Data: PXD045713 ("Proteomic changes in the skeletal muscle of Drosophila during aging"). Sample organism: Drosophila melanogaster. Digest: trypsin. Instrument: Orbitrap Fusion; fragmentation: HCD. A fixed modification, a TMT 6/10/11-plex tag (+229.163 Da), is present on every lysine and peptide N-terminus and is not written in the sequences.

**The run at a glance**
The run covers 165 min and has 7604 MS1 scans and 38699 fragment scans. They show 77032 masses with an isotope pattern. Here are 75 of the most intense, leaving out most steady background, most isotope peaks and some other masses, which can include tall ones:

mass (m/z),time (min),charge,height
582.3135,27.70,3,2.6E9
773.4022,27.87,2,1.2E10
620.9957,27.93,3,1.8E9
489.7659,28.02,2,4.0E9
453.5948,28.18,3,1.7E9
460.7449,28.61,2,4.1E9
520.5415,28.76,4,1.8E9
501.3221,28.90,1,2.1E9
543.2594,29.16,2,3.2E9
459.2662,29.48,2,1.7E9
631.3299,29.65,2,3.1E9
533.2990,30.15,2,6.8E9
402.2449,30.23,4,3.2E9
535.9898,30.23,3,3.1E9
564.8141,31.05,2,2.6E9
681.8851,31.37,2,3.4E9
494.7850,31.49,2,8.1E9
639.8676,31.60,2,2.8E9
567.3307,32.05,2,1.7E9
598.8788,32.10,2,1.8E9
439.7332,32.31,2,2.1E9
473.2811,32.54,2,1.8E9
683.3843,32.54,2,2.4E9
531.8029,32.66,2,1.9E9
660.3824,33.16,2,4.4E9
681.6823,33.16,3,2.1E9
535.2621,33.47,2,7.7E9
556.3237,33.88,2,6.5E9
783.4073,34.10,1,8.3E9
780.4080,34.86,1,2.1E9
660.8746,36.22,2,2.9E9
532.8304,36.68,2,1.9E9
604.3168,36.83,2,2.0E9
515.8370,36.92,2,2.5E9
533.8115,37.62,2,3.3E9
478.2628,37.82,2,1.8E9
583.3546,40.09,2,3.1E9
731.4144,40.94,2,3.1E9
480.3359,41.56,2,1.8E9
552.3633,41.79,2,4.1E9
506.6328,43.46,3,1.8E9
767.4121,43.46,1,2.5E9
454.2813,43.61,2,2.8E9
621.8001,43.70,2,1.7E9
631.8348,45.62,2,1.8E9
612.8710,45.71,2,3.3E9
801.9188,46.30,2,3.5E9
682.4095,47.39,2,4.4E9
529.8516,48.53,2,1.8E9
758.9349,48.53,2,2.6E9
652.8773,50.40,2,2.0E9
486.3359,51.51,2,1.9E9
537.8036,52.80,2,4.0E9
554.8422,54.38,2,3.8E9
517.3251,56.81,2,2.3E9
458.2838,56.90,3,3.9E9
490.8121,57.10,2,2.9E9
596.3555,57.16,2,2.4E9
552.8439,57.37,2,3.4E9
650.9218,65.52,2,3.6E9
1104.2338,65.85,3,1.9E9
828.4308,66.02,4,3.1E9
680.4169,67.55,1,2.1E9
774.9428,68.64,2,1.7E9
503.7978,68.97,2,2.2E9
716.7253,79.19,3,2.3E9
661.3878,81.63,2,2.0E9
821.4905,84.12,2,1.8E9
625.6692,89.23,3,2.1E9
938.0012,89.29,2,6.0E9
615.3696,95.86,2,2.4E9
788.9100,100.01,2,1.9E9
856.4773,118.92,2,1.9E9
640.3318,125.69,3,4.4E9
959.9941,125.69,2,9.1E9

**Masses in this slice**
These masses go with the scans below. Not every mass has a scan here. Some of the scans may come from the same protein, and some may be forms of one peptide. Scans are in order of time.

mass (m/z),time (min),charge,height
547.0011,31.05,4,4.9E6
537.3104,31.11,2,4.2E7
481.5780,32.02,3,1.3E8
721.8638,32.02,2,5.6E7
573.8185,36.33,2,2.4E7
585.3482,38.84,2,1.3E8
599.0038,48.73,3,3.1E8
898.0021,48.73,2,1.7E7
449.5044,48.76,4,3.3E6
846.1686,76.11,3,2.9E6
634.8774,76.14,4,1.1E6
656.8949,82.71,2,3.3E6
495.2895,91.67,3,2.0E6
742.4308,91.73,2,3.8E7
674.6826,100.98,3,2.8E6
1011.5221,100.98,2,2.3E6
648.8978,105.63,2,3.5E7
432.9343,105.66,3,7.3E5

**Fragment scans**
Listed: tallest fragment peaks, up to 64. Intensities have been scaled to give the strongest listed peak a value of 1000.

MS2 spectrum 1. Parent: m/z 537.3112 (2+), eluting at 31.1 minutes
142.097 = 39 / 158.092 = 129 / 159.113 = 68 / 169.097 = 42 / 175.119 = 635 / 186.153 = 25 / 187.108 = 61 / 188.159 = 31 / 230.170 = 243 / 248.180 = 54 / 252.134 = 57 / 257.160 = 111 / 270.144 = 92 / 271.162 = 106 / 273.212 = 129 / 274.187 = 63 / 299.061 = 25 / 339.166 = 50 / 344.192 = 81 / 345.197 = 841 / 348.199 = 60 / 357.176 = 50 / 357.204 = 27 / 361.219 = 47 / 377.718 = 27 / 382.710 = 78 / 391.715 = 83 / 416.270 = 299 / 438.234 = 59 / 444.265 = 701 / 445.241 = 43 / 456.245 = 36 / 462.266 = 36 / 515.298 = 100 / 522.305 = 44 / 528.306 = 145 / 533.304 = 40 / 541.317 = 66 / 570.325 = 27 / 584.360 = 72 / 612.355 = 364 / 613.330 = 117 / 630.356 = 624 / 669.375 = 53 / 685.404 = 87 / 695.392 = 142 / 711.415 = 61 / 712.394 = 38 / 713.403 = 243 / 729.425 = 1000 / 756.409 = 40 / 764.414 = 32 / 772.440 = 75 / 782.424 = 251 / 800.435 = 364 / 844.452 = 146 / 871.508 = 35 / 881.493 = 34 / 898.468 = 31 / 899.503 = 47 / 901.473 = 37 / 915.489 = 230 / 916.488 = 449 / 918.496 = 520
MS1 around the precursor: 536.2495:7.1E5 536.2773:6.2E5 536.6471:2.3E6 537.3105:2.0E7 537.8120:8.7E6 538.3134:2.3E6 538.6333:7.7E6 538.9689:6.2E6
Assignment: DVPATSVR
Chance of being right: 0.99
Other contenders: n/a
Peak assignments: 158.092 = y1-NH3, 159.113 = int. SV-CO, 169.097 = int. PA, 175.119 = y1, 187.108 = int. SV, 230.170 = cleaved tag, 252.134 = int. PAT-H2O, 257.160 = y2-NH3, 270.144 = int. PAT, 274.187 = y2, 344.192 = y3-NH3, 345.197 = b1, 357.176 = int. PATS, 361.219 = y3, 416.270 = a2, 444.265 = b2, 445.241 = y4-NH3, 456.245 = int. PATSV, 462.266 = y4, 515.298 = y5-H2O, 528.306 = p-H2O^2, 533.304 = y5, 541.317 = b3, 584.360 = a4, 612.355 = b4, 613.330 = y6-NH3, 630.356 = y6, 685.404 = a5, 695.392 = b5-H2O, 711.415 = y7-H2O, 712.394 = y7-NH3, 713.403 = b5, 729.425 = y7, 772.440 = a6, 782.424 = b6-H2O, 800.435 = b6, 871.508 = a7, 881.493 = b7-H2O, 899.503 = b7

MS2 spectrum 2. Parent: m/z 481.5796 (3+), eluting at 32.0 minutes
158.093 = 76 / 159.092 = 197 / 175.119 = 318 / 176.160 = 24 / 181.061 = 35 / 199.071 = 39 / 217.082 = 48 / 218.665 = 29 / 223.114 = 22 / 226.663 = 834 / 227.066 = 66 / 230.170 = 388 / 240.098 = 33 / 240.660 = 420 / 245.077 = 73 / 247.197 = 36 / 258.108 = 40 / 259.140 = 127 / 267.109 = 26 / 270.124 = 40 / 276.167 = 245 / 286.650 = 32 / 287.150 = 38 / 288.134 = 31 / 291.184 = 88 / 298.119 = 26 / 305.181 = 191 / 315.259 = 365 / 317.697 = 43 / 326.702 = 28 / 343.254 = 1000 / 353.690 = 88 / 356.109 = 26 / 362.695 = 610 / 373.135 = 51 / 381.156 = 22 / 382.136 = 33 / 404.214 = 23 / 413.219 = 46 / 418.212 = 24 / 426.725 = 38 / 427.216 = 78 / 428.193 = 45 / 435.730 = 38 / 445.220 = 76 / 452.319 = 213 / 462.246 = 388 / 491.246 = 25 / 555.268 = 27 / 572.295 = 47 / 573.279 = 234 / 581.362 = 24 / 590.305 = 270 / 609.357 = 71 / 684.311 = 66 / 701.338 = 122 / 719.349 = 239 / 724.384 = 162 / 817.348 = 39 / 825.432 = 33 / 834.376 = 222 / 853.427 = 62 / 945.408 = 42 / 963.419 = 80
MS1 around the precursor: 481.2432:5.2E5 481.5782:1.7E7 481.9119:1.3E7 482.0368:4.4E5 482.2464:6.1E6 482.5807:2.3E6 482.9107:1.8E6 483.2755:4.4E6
Assignment: LHEDEQWTR
Chance of being right: 0.99
Other contenders: n/a
Peak assignments: 158.093 = y1-NH3, 159.092 = imm(W), 175.119 = y1, 217.082 = int. ED-CO, 223.114 = y3-NH3^2, 227.066 = int. ED-H2O, 230.170 = cleaved tag, 240.098 = int. EQ-H2O, 240.660 = b2^2, 245.077 = int. ED, 258.108 = int. EQ, 259.140 = y2-NH3, 267.109 = int. HE, 270.124 = int. WT-H2O, 276.167 = y2, 286.650 = y4-H2O^2, 288.134 = int. WT, 305.181 = b3^2, 315.259 = a1, 343.254 = b1, 353.690 = b4-H2O^2, 362.695 = b4^2, 373.135 = int. DEQ, 382.136 = int. HED, 418.212 = b5-H2O^2, 427.216 = b5^2, 445.220 = y3-NH3, 452.319 = a2, 462.246 = y3, 491.246 = b6^2, 572.295 = y4-H2O, 573.279 = y4-NH3, 581.362 = a3, 590.305 = y4, 609.357 = b3, 701.338 = y5-H2O, 719.349 = y5, 724.384 = b4, 817.348 = y6-NH3, 825.432 = a5, 834.376 = y6, 853.427 = b5, 945.408 = y7-H2O, 963.419 = y7

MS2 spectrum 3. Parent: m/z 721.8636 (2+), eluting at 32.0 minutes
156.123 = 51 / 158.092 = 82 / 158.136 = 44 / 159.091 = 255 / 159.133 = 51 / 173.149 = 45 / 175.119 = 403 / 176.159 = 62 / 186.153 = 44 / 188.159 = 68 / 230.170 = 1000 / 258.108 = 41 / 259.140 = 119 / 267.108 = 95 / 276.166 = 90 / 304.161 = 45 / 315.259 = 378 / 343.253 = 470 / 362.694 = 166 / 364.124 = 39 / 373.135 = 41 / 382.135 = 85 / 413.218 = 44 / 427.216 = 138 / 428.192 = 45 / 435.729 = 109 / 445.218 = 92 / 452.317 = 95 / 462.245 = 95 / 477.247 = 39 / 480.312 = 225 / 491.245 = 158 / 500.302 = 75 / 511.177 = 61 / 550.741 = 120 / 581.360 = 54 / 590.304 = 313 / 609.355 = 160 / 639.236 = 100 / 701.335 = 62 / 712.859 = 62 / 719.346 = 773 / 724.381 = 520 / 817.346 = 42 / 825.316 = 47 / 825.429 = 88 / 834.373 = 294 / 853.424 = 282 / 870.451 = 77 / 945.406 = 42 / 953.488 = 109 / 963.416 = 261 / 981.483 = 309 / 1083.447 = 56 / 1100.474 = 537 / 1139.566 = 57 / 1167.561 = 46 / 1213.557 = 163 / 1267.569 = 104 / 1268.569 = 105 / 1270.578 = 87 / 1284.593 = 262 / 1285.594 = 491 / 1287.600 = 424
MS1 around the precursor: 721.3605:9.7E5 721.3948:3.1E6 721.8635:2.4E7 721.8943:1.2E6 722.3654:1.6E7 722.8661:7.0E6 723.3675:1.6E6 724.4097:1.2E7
The same neutral mass as scan 2, at another charge and at about the same time. The peaks in common include that scan's b6^2, y1, y2, y3, y4, y5, y6 and y7.
Assignment: LHEDEQWTR
Chance of being right: 0.99
Other contenders: n/a
Peak assignments: 158.092 = y1-NH3, 159.091 = imm(W), 175.119 = y1, 230.170 = cleaved tag, 258.108 = int. EQ, 259.140 = y2-NH3, 267.108 = int. HE, 276.166 = y2, 315.259 = a1, 343.253 = b1, 362.694 = b4^2, 364.124 = int. HED-H2O, 373.135 = int. DEQ, 382.135 = int. HED, 427.216 = b5^2, 445.218 = y3-NH3, 452.317 = a2, 462.245 = y3, 480.312 = b2, 491.245 = b6^2, 511.177 = int. HEDE, 550.741 = y8^2, 581.360 = a3, 590.304 = y4, 609.355 = b3, 701.335 = y5-H2O, 712.859 = p-H2O^2, 719.346 = y5, 724.381 = b4, 817.346 = y6-NH3, 825.429 = a5, 834.373 = y6, 853.424 = b5, 945.406 = y7-H2O, 953.488 = a6, 963.416 = y7, 981.483 = b6, 1083.447 = y8-NH3, 1100.474 = y8, 1139.566 = a7, 1167.561 = b7

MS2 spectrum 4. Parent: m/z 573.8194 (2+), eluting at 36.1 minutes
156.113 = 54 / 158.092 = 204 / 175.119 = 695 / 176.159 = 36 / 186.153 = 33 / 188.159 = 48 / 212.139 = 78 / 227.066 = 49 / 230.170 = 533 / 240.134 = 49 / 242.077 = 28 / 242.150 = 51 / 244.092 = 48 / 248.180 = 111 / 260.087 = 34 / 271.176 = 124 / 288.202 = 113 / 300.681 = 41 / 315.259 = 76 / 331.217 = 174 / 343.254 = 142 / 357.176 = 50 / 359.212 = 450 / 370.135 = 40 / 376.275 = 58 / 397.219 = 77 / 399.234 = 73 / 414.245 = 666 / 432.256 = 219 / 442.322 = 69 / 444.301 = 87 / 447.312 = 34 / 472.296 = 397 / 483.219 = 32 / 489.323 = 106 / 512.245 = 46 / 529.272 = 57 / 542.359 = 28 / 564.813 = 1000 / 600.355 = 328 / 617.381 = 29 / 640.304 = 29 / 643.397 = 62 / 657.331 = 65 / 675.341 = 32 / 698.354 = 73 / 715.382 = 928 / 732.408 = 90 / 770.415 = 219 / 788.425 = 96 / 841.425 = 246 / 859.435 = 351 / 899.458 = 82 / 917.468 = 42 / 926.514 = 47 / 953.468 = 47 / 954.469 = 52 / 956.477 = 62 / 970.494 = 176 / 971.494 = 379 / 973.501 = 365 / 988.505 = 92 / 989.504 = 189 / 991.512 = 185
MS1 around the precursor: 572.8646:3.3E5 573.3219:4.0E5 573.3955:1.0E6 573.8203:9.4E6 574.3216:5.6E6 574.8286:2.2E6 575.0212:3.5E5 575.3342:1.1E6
Assignment: LEQDGSLR
Chance of being right: 0.80
Other contenders: something else [0.20]
Peak assignments: 158.092 = y1-NH3, 175.119 = y1, 230.170 = cleaved tag, 242.077 = int. DGS-H2O, 244.092 = int. QD, 260.087 = int. DGS, 271.176 = y2-NH3, 288.202 = y2, 315.259 = a1, 343.254 = b1, 414.245 = y4-H2O, 432.256 = y4, 444.301 = a2, 472.296 = b2, 529.272 = y5-H2O, 564.813 = p-H2O^2, 600.355 = b3, 657.331 = y6-H2O, 675.341 = y6, 698.354 = b4-NH3, 715.382 = b4, 841.425 = b6-H2O, 859.435 = b6

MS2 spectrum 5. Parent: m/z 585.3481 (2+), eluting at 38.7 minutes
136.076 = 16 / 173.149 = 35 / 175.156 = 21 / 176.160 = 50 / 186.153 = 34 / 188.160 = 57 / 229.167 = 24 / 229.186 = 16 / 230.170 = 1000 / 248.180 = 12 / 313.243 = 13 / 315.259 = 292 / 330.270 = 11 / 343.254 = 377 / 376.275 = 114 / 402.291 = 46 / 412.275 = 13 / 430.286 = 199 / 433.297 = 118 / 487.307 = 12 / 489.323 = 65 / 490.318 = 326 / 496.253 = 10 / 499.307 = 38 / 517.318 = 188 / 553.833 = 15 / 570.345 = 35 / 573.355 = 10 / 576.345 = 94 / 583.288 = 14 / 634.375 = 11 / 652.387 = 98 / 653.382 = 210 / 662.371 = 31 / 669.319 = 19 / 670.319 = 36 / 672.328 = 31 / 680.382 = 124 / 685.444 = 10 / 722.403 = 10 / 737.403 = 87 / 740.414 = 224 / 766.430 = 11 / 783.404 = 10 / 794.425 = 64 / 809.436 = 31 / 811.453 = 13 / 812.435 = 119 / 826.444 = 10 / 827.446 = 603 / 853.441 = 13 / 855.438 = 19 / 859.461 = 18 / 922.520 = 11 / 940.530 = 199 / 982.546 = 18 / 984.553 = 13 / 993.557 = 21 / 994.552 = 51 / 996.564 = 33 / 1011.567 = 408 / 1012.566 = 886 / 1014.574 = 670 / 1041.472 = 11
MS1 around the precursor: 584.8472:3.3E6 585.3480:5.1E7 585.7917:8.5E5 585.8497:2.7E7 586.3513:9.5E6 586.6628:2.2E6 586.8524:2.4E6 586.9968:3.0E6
Assignment: LSSYGGK
Chance of being right: 0.99
Other contenders: n/a
Peak assignments: 136.076 = imm(Y), 230.170 = cleaved tag, 315.259 = a1, 343.254 = b1, 376.275 = y1, 402.291 = a2, 412.275 = b2-H2O, 430.286 = b2, 433.297 = y2, 489.323 = a3, 490.318 = y3, 499.307 = b3-H2O, 517.318 = b3, 576.345 = p-H2O^2, 652.387 = a4, 653.382 = y4, 662.371 = b4-H2O, 680.382 = b4, 722.403 = y5-H2O, 737.403 = b5, 740.414 = y5, 766.430 = a6, 794.425 = b6, 809.436 = y6-H2O, 827.446 = y6

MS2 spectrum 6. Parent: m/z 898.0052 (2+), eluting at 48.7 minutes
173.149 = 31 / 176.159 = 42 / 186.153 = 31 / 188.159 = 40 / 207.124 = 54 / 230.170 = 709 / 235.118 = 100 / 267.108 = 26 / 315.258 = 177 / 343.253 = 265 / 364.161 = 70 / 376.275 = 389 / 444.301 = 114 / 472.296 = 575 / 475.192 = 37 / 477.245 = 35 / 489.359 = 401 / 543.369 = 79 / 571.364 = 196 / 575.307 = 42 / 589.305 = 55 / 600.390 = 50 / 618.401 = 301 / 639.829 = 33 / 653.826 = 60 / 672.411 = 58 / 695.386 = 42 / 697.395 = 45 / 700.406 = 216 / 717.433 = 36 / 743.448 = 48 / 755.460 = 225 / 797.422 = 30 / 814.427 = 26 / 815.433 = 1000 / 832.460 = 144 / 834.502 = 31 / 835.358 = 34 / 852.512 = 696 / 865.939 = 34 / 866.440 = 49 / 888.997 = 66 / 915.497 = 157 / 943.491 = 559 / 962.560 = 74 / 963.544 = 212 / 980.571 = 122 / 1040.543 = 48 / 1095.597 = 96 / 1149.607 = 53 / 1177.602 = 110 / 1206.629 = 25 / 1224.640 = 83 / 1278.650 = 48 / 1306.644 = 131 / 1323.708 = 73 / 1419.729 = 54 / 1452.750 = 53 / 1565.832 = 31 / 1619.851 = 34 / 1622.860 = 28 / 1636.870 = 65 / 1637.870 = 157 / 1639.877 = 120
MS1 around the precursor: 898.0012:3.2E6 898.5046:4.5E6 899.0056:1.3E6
Assignment: LEVEDQPHELK
Chance of being right: 0.99
Other contenders: n/a
Peak assignments: 207.124 = int. PH-CO, 230.170 = cleaved tag, 235.118 = int. PH, 267.108 = int. HE, 315.258 = a1, 343.253 = b1, 364.161 = int. PHE, 376.275 = y1, 444.301 = a2, 472.296 = b2, 477.245 = int. PHEL, 489.359 = y2, 543.369 = a3, 571.364 = b3, 589.305 = b8^2, 600.390 = y3-H2O, 618.401 = y3, 653.826 = b9^2, 672.411 = a4, 700.406 = b4, 755.460 = y4, 797.422 = b5-H2O, 815.433 = b5, 834.502 = y5-H2O, 852.512 = y5, 888.997 = p-H2O^2, 915.497 = a6, 943.491 = b6, 962.560 = y6-H2O, 963.544 = y6-NH3, 980.571 = y6, 1040.543 = b7, 1095.597 = y7, 1149.607 = a8, 1177.602 = b8, 1206.629 = y8-H2O, 1224.640 = y8, 1278.650 = a9, 1306.644 = b9, 1323.708 = y9, 1419.729 = b10, 1452.750 = y10

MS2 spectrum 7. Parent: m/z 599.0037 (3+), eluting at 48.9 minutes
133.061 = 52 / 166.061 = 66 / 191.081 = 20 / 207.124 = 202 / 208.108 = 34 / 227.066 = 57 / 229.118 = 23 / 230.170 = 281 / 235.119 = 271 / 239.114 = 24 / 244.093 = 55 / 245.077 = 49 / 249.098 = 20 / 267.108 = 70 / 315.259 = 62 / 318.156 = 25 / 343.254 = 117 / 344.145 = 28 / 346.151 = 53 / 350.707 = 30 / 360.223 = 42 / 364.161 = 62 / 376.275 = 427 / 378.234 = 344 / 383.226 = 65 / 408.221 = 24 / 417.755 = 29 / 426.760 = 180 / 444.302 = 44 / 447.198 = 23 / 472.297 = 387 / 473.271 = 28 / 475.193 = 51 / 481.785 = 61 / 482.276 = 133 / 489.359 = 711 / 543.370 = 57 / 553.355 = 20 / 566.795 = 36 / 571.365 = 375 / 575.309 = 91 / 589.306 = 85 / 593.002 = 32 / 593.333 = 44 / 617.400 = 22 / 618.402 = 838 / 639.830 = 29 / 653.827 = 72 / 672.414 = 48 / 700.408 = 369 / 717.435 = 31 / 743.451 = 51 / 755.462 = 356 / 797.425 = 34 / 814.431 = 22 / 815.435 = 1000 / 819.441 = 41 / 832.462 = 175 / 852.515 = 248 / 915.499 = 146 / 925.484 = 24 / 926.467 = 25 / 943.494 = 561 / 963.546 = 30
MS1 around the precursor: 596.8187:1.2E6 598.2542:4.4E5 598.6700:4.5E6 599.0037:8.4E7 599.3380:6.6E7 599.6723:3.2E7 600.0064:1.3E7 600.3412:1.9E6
Same neutral mass as scan 6, at another charge and at about the same time. Recurring here: that scan's b6, b8^2, b9^2, y1, y2, y3, y4 and y5.
Assignment: LEVEDQPHELK
Chance of being right: 0.99
Other contenders: n/a
Peak assignments: 207.124 = int. PH-CO, 227.066 = int. ED-H2O, 229.118 = int. EV, 230.170 = cleaved tag, 235.119 = int. PH, 239.114 = int. HE-CO, 244.093 = int. DQ, 245.077 = int. ED, 249.098 = int. HE-H2O, 267.108 = int. HE, 315.259 = a1, 343.254 = b1, 344.145 = int. VED, 346.151 = int. PHE-H2O, 364.161 = int. PHE, 376.275 = y1, 378.234 = y4^2, 417.755 = y5-H2O^2, 426.760 = y5^2, 444.302 = a2, 472.297 = b2, 481.785 = y6-H2O^2, 482.276 = y6-NH3^2, 489.359 = y2, 543.370 = a3, 553.355 = b3-H2O, 571.365 = b3, 589.306 = b8^2, 593.002 = p-H2O^3, 593.333 = p-NH3^3, 618.402 = y3, 653.827 = b9^2, 672.414 = a4, 700.408 = b4, 755.462 = y4, 797.425 = b5-H2O, 815.435 = b5, 852.515 = y5, 915.499 = a6, 925.484 = b6-H2O, 926.467 = b6-NH3, 943.494 = b6, 963.546 = y6-NH3

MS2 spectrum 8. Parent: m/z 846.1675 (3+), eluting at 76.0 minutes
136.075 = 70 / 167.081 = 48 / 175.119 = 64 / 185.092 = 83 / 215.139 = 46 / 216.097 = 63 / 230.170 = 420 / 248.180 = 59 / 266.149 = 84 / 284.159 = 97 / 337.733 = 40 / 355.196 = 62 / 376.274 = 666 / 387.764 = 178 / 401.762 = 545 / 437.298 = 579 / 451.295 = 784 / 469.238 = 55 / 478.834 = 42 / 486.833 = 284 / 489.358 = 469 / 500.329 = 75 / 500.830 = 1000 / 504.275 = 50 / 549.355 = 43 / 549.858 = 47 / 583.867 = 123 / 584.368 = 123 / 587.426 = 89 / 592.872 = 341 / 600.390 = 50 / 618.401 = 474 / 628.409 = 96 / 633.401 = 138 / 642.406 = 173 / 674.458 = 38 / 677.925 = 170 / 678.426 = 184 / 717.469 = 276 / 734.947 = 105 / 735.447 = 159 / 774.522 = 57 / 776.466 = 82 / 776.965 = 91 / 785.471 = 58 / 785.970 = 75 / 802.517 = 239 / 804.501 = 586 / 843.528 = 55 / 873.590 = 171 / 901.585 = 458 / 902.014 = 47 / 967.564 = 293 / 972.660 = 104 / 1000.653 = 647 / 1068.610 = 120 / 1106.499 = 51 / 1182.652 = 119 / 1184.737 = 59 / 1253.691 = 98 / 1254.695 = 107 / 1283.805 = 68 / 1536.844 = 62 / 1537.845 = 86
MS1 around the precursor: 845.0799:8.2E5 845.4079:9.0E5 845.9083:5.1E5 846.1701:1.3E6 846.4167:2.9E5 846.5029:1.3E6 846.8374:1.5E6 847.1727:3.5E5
Assignment: KSQVVPSVANTYSVEIK
Chance of being right: 0.99
Other contenders: n/a
Peak assignments: 136.075 = imm(Y), 167.081 = int. PS-H2O, 185.092 = int. PS, 216.097 = int. SQ, 230.170 = cleaved tag, 266.149 = int. VPS-H2O, 284.159 = int. VPS, 337.733 = b2^2, 355.196 = int. PSVA, 376.274 = y1, 401.762 = b3^2, 451.295 = b4^2, 469.238 = int. PSVAN, 489.358 = y2, 500.830 = b5^2, 549.355 = b6^2, 549.858 = b6^2 iso1, 583.867 = b7-H2O^2, 584.368 = b7-H2O^2 iso1, 587.426 = b1, 592.872 = b7^2, 600.390 = y3-H2O, 618.401 = y3, 633.401 = b8-H2O^2, 642.406 = b8^2, 674.458 = b2, 677.925 = b9^2, 678.426 = b9^2 iso1, 717.469 = y4, 734.947 = b10^2, 735.447 = b10^2 iso1, 774.522 = a3, 776.466 = b11-H2O^2, 776.965 = b11-H2O^2 iso1, 785.471 = b11^2, 785.970 = b11^2 iso1, 802.517 = b3, 804.501 = y5, 873.590 = a4, 901.585 = b4, 967.564 = y6, 972.660 = a5, 1000.653 = b5, 1068.610 = y7, 1182.652 = y8, 1184.737 = b7, 1253.691 = y9, 1254.695 = y9 iso1, 1283.805 = b8, 1536.844 = y12, 1537.845 = y12 iso1

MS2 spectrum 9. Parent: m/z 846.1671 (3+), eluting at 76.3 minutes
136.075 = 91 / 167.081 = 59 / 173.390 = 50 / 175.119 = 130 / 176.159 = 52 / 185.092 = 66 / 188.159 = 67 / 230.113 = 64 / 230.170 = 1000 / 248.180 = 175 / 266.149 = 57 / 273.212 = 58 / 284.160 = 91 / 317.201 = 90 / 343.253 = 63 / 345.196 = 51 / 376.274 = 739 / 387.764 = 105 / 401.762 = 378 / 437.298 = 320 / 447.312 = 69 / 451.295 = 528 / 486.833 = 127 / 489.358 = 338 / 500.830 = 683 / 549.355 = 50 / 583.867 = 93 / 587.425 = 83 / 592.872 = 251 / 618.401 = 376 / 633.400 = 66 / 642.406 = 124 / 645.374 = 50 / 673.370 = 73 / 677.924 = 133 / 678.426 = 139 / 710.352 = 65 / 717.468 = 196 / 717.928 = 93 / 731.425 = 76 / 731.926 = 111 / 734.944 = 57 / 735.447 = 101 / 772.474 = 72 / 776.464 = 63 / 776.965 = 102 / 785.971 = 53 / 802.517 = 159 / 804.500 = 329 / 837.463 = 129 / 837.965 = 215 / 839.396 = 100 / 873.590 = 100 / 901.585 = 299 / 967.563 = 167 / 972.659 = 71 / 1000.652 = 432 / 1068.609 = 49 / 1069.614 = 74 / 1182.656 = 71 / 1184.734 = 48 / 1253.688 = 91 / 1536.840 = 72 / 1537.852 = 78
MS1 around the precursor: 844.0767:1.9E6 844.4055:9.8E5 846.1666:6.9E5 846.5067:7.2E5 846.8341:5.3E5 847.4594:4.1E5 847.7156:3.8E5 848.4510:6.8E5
Same precursor as scan 8 and at about the same time. Shared peaks include scan 8's y3, y4, y5, y6, y7, y8, y9 and y12.
Assignment: KSQVVPSVANTYSVEIK
Chance of being right: 0.99
Other contenders: n/a
Peak assignments: 136.075 = imm(Y), 167.081 = int. PS-H2O, 185.092 = int. PS, 230.170 = cleaved tag, 266.149 = int. VPS-H2O, 284.160 = int. VPS, 376.274 = y1, 401.762 = b3^2, 451.295 = b4^2, 489.358 = y2, 500.830 = b5^2, 549.355 = b6^2, 583.867 = b7-H2O^2, 587.425 = b1, 592.872 = b7^2, 618.401 = y3, 633.400 = b8-H2O^2, 642.406 = b8^2, 677.924 = b9^2, 678.426 = b9^2 iso1, 717.468 = y4, 734.944 = b10^2, 735.447 = b10^2 iso1, 776.464 = b11-H2O^2, 776.965 = b11-H2O^2 iso1, 802.517 = b3, 804.500 = y5, 873.590 = a4, 901.585 = b4, 967.563 = y6, 972.659 = a5, 1000.652 = b5, 1068.609 = y7, 1182.656 = y8, 1184.734 = b7, 1253.688 = y9, 1536.840 = y12, 1537.852 = y12 iso1

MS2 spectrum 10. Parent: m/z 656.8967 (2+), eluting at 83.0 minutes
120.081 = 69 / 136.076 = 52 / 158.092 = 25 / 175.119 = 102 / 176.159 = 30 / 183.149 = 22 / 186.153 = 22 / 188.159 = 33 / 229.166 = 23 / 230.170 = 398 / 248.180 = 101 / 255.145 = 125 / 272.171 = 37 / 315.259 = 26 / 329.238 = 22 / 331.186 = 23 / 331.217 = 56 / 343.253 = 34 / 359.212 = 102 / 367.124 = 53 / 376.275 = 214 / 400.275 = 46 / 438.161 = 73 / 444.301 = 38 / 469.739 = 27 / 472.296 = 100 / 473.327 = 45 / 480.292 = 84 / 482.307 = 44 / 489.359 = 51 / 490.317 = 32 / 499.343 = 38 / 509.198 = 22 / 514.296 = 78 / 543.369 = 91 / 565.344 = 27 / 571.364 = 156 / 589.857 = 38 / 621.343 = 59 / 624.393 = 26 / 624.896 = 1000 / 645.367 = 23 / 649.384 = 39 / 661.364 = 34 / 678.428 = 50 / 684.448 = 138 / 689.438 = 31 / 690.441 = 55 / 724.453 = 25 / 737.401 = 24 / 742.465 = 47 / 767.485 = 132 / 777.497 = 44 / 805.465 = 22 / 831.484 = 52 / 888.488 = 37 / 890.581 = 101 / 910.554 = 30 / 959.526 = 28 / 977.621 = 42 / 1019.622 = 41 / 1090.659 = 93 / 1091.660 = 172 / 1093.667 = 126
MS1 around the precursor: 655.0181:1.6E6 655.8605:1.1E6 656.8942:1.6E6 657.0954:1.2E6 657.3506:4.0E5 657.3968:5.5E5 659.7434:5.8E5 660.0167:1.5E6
Assignment: ELVLM[+15.9949]PLPR
Chance of being right: 0.99
Other contenders: n/a
Peak assignments: 158.092 = y1-NH3, 175.119 = y1, 230.170 = cleaved tag, 255.145 = y2-NH3, 272.171 = y2, 331.217 = a1, 359.212 = b1, 444.301 = a2, 472.296 = b2, 482.307 = y4, 543.369 = a3, 565.344 = y5-CH4SO, 571.364 = b3, 624.896 = p-CH4SO^2, 678.428 = y6-CH4SO, 684.448 = b4, 767.485 = b5-CH4SO, 777.497 = y7-CH4SO, 831.484 = b5, 890.581 = y8-CH4SO, 977.621 = b7-CH4SO

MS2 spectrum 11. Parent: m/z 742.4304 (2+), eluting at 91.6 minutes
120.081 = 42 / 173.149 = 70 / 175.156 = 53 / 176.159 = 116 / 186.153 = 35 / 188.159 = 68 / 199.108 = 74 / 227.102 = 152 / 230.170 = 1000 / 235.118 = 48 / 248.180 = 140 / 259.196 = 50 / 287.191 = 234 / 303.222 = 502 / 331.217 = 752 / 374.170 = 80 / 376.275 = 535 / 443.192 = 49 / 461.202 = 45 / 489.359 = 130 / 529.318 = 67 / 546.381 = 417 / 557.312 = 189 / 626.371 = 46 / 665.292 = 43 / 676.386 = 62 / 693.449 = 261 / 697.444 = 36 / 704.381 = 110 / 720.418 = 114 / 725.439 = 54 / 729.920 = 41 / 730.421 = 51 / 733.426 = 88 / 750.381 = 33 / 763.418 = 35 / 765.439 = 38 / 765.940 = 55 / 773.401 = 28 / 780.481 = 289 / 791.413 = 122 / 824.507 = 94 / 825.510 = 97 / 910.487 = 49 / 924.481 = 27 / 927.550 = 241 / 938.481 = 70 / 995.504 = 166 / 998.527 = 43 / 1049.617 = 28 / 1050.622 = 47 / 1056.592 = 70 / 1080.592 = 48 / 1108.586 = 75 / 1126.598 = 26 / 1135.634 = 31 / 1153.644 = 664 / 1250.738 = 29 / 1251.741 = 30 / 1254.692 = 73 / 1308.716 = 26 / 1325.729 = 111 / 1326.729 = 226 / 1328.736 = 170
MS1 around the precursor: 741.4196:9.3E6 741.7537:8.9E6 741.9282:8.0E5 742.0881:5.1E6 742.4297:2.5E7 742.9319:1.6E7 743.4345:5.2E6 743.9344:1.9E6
Assignment: TPEFSFGIK
Chance of being right: 0.99
Other contenders: n/a
Peak assignments: 120.081 = imm(F), 199.108 = int. PE-CO, 227.102 = int. PE, 230.170 = cleaved tag, 303.222 = a1, 331.217 = b1, 374.170 = int. PEF, 376.275 = y1, 461.202 = int. PEFS, 489.359 = y2, 529.318 = a3, 546.381 = y3, 557.312 = b3, 665.292 = int. PEFSFG, 676.386 = a4, 693.449 = y4, 704.381 = b4, 733.426 = p-H2O^2, 763.418 = a5, 773.401 = b5-H2O, 780.481 = y5, 791.413 = b5, 910.487 = a6, 927.550 = y6, 938.481 = b6, 995.504 = b7, 1056.592 = y7, 1080.592 = a8, 1108.586 = b8, 1135.634 = y8-H2O, 1153.644 = y8

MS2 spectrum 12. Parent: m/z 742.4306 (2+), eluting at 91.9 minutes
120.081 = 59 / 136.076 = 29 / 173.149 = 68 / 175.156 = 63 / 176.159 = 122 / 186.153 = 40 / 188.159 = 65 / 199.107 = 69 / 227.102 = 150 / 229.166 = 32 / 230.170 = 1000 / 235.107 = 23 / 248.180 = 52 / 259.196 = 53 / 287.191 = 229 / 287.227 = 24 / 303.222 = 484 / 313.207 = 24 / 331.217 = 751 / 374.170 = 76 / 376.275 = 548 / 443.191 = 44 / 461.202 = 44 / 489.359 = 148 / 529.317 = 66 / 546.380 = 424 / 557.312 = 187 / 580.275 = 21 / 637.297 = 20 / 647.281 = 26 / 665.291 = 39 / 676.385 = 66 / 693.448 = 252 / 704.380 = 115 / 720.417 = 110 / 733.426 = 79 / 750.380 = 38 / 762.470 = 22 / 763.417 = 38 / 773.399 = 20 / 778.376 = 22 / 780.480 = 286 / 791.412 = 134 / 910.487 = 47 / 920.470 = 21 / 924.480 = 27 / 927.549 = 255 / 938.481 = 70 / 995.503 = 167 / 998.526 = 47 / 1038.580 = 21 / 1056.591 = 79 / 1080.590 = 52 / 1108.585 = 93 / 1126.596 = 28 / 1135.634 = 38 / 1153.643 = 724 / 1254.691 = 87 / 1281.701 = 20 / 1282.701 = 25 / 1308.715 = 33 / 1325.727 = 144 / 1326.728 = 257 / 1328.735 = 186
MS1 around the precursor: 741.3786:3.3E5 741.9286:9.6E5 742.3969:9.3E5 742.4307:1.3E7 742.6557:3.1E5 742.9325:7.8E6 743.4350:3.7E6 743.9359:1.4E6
The same precursor as scan 11 and at about the same time. The peaks in common include that scan's y1, y2, y3, y4, y5, y6, y7 and y8.
Assignment: TPEFSFGIK
Chance of being right: 0.99
Other contenders: n/a
Peak assignments: 120.081 = imm(F), 199.107 = int. PE-CO, 227.102 = int. PE, 230.170 = cleaved tag, 235.107 = int. FS, 303.222 = a1, 331.217 = b1, 374.170 = int. PEF, 376.275 = y1, 461.202 = int. PEFS, 489.359 = y2, 529.317 = a3, 546.380 = y3, 557.312 = b3, 665.291 = int. PEFSFG, 676.385 = a4, 693.448 = y4, 704.380 = b4, 733.426 = p-H2O^2, 762.470 = y5-H2O, 763.417 = a5, 773.399 = b5-H2O, 780.480 = y5, 791.412 = b5, 910.487 = a6, 920.470 = b6-H2O, 927.549 = y6, 938.481 = b6, 995.503 = b7, 1038.580 = y7-H2O, 1056.591 = y7, 1080.590 = a8, 1108.585 = b8, 1135.634 = y8-H2O, 1153.643 = y8

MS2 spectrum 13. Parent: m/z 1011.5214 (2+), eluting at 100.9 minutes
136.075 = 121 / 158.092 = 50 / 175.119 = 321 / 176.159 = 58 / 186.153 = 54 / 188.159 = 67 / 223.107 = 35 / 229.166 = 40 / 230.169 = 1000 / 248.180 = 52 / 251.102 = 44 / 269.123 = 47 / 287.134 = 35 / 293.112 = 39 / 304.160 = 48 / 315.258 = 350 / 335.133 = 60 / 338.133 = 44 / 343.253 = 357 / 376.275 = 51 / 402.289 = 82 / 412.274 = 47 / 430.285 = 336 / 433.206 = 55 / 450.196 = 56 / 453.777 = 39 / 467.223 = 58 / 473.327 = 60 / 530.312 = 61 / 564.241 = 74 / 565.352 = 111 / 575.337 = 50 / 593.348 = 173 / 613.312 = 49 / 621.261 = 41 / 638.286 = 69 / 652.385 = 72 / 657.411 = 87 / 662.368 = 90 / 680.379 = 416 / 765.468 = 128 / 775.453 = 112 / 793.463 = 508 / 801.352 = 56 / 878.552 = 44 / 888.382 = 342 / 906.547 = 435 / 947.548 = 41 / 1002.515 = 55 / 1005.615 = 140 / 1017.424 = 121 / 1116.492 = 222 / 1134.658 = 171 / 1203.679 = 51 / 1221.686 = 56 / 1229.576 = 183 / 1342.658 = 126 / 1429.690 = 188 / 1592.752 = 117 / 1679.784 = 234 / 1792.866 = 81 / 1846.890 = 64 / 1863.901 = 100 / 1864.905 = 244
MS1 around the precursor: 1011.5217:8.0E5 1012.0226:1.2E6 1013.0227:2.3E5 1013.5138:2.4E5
Assignment: LSYSLIVESYGNYER
Chance of being right: 0.99
Other contenders: n/a
Peak assignments: 136.075 = imm(Y), 158.092 = y1-NH3, 175.119 = y1, 223.107 = int. SY-CO, 230.169 = cleaved tag, 251.102 = int. SY, 287.134 = y2-NH3, 293.112 = int. YE, 304.160 = y2, 315.258 = a1, 335.133 = int. YGN, 338.133 = int. SYS, 343.253 = b1, 402.289 = a2, 412.274 = b2-H2O, 430.285 = b2, 450.196 = y3-NH3, 467.223 = y3, 564.241 = y4-NH3, 565.352 = a3, 575.337 = b3-H2O, 593.348 = b3, 621.261 = y5-NH3, 638.286 = y5, 652.385 = a4, 662.368 = b4-H2O, 680.379 = b4, 765.468 = a5, 775.453 = b5-H2O, 793.463 = b5, 801.352 = y6, 878.552 = a6, 888.382 = y7, 906.547 = b6, 1002.515 = p-H2O^2, 1005.615 = b7, 1017.424 = y8, 1116.492 = y9, 1134.658 = b8, 1203.679 = b9-H2O, 1221.686 = b9, 1229.576 = y10, 1342.658 = y11, 1429.690 = y12, 1592.752 = y13, 1679.784 = y14

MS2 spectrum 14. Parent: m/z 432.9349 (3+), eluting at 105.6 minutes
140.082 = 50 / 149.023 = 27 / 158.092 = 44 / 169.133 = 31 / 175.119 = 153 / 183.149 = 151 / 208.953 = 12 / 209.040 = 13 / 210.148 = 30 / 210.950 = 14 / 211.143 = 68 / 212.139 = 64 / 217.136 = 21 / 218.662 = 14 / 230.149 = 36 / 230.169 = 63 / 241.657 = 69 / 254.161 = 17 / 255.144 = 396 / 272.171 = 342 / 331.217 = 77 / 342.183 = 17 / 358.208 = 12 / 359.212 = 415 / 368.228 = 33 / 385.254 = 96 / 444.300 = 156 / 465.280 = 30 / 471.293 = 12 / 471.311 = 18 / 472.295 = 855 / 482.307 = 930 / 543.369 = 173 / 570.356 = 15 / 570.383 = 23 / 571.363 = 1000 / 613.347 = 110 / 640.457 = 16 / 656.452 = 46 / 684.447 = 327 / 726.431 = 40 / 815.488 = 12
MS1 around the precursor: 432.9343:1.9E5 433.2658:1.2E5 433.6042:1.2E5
Against scan 10, the neutral mass is about 16.00 Da lighter. Shared peaks include scan 10's b1, b2, b3, b4, y1, y2 and y4. Moved by the same mass: that scan's b5 to 815.488.
Assignment: ELVLMPLPR
Chance of being right: 0.99
Other contenders: n/a
Peak assignments: 158.092 = y1-NH3, 175.119 = y1, 183.149 = int. PL-CO, 211.143 = int. PL, 230.169 = cleaved tag, 241.657 = y4^2, 254.161 = y2-H2O, 255.144 = y2-NH3, 272.171 = y2, 331.217 = a1, 342.183 = int. LMP, 359.212 = b1, 368.228 = y3-NH3, 385.254 = y3, 444.300 = a2, 465.280 = y4-NH3, 472.295 = b2, 482.307 = y4, 543.369 = a3, 571.363 = b3, 613.347 = y5, 656.452 = a4, 684.447 = b4, 726.431 = y6, 815.488 = b5

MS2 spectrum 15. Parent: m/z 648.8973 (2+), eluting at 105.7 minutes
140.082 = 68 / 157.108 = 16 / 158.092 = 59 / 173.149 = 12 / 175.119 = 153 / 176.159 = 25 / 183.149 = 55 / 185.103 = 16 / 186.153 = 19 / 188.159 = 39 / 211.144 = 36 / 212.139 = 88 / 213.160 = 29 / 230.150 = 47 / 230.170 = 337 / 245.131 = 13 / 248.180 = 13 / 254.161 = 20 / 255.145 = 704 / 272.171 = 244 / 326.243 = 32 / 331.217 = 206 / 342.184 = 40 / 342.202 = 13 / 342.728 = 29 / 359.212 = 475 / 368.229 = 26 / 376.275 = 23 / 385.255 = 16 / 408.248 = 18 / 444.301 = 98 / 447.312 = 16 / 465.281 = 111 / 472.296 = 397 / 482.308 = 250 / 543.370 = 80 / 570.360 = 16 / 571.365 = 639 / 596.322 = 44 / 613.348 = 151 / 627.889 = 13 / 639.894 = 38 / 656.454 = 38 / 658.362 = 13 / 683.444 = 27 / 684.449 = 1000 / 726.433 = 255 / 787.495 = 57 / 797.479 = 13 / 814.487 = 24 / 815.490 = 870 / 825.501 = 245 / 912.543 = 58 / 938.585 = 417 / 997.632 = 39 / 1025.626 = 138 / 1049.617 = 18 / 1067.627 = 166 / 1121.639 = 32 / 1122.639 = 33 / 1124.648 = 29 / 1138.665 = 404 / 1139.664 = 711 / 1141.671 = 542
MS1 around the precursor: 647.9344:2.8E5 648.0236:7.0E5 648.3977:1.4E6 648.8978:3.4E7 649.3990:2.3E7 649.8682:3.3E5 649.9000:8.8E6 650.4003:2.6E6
Same neutral mass as scan 14, at another charge and at about the same time. Recurring here: scan 14's b4, b5, y1, y2, y3, y4, y5 and y6.
Assignment: ELVLMPLPR
Chance of being right: 0.99
Other contenders: n/a
Peak assignments: 157.108 = y1-H2O, 158.092 = y1-NH3, 175.119 = y1, 183.149 = int. PL-CO, 211.144 = int. PL, 213.160 = int. LV, 230.170 = cleaved tag, 245.131 = int. LM, 254.161 = y2-H2O, 255.145 = y2-NH3, 272.171 = y2, 326.243 = int. LVL, 331.217 = a1, 342.184 = int. LMP, 359.212 = b1, 368.229 = y3-NH3, 385.255 = y3, 444.301 = a2, 465.281 = y4-NH3, 472.296 = b2, 482.308 = y4, 543.370 = a3, 571.365 = b3, 596.322 = y5-NH3, 613.348 = y5, 639.894 = p-H2O^2, 656.454 = a4, 684.449 = b4, 726.433 = y6, 787.495 = a5, 797.479 = b5-H2O, 815.490 = b5, 825.501 = y7, 912.543 = b6, 938.585 = y8, 997.632 = a7, 1025.626 = b7

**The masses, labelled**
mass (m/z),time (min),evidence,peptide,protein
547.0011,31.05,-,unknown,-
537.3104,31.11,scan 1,DVPATSVR,"Smooth, isoform T (A0A0B4K7I2)"
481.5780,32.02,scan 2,LHEDEQWTR,trol
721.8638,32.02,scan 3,LHEDEQWTR,trol
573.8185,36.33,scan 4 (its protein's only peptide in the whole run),LEQDGSLR (uncertain),"kug, if the peptide is right (rests on one peptide)"
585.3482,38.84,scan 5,LSSYGGK,trol
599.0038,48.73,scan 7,LEVEDQPHELK,trol
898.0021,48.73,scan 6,LEVEDQPHELK,trol
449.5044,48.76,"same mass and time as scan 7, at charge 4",LEVEDQPHELK,trol
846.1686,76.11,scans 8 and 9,KSQVVPSVANTYSVEIK,trol
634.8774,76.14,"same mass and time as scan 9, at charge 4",KSQVVPSVANTYSVEIK,trol
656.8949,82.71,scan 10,ELVLM[+15.9949]PLPR,trol
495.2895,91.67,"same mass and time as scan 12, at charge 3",TPEFSFGIK,"Uncharacterized protein, isoform I (M9PB71)"
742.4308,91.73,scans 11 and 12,TPEFSFGIK,"Uncharacterized protein, isoform I (M9PB71)"
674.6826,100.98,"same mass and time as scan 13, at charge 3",LSYSLIVESYGNYER,trol
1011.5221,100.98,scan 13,LSYSLIVESYGNYER,trol
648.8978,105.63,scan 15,ELVLMPLPR,trol
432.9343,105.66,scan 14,ELVLMPLPR,trol

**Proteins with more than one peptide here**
- Scans 2, 3, 5, 6, 7, 8, 9, 10, 13, 14 and 15: 6 peptides of Terribly reduced optic lobes, isoform BD (trol, A0ACD4DAU3). These scans cover residues 2125-2131, 2169-2185, 2484-2498, 2529-2537, 3365-3373 and 3691-3701 of its 4489 residues.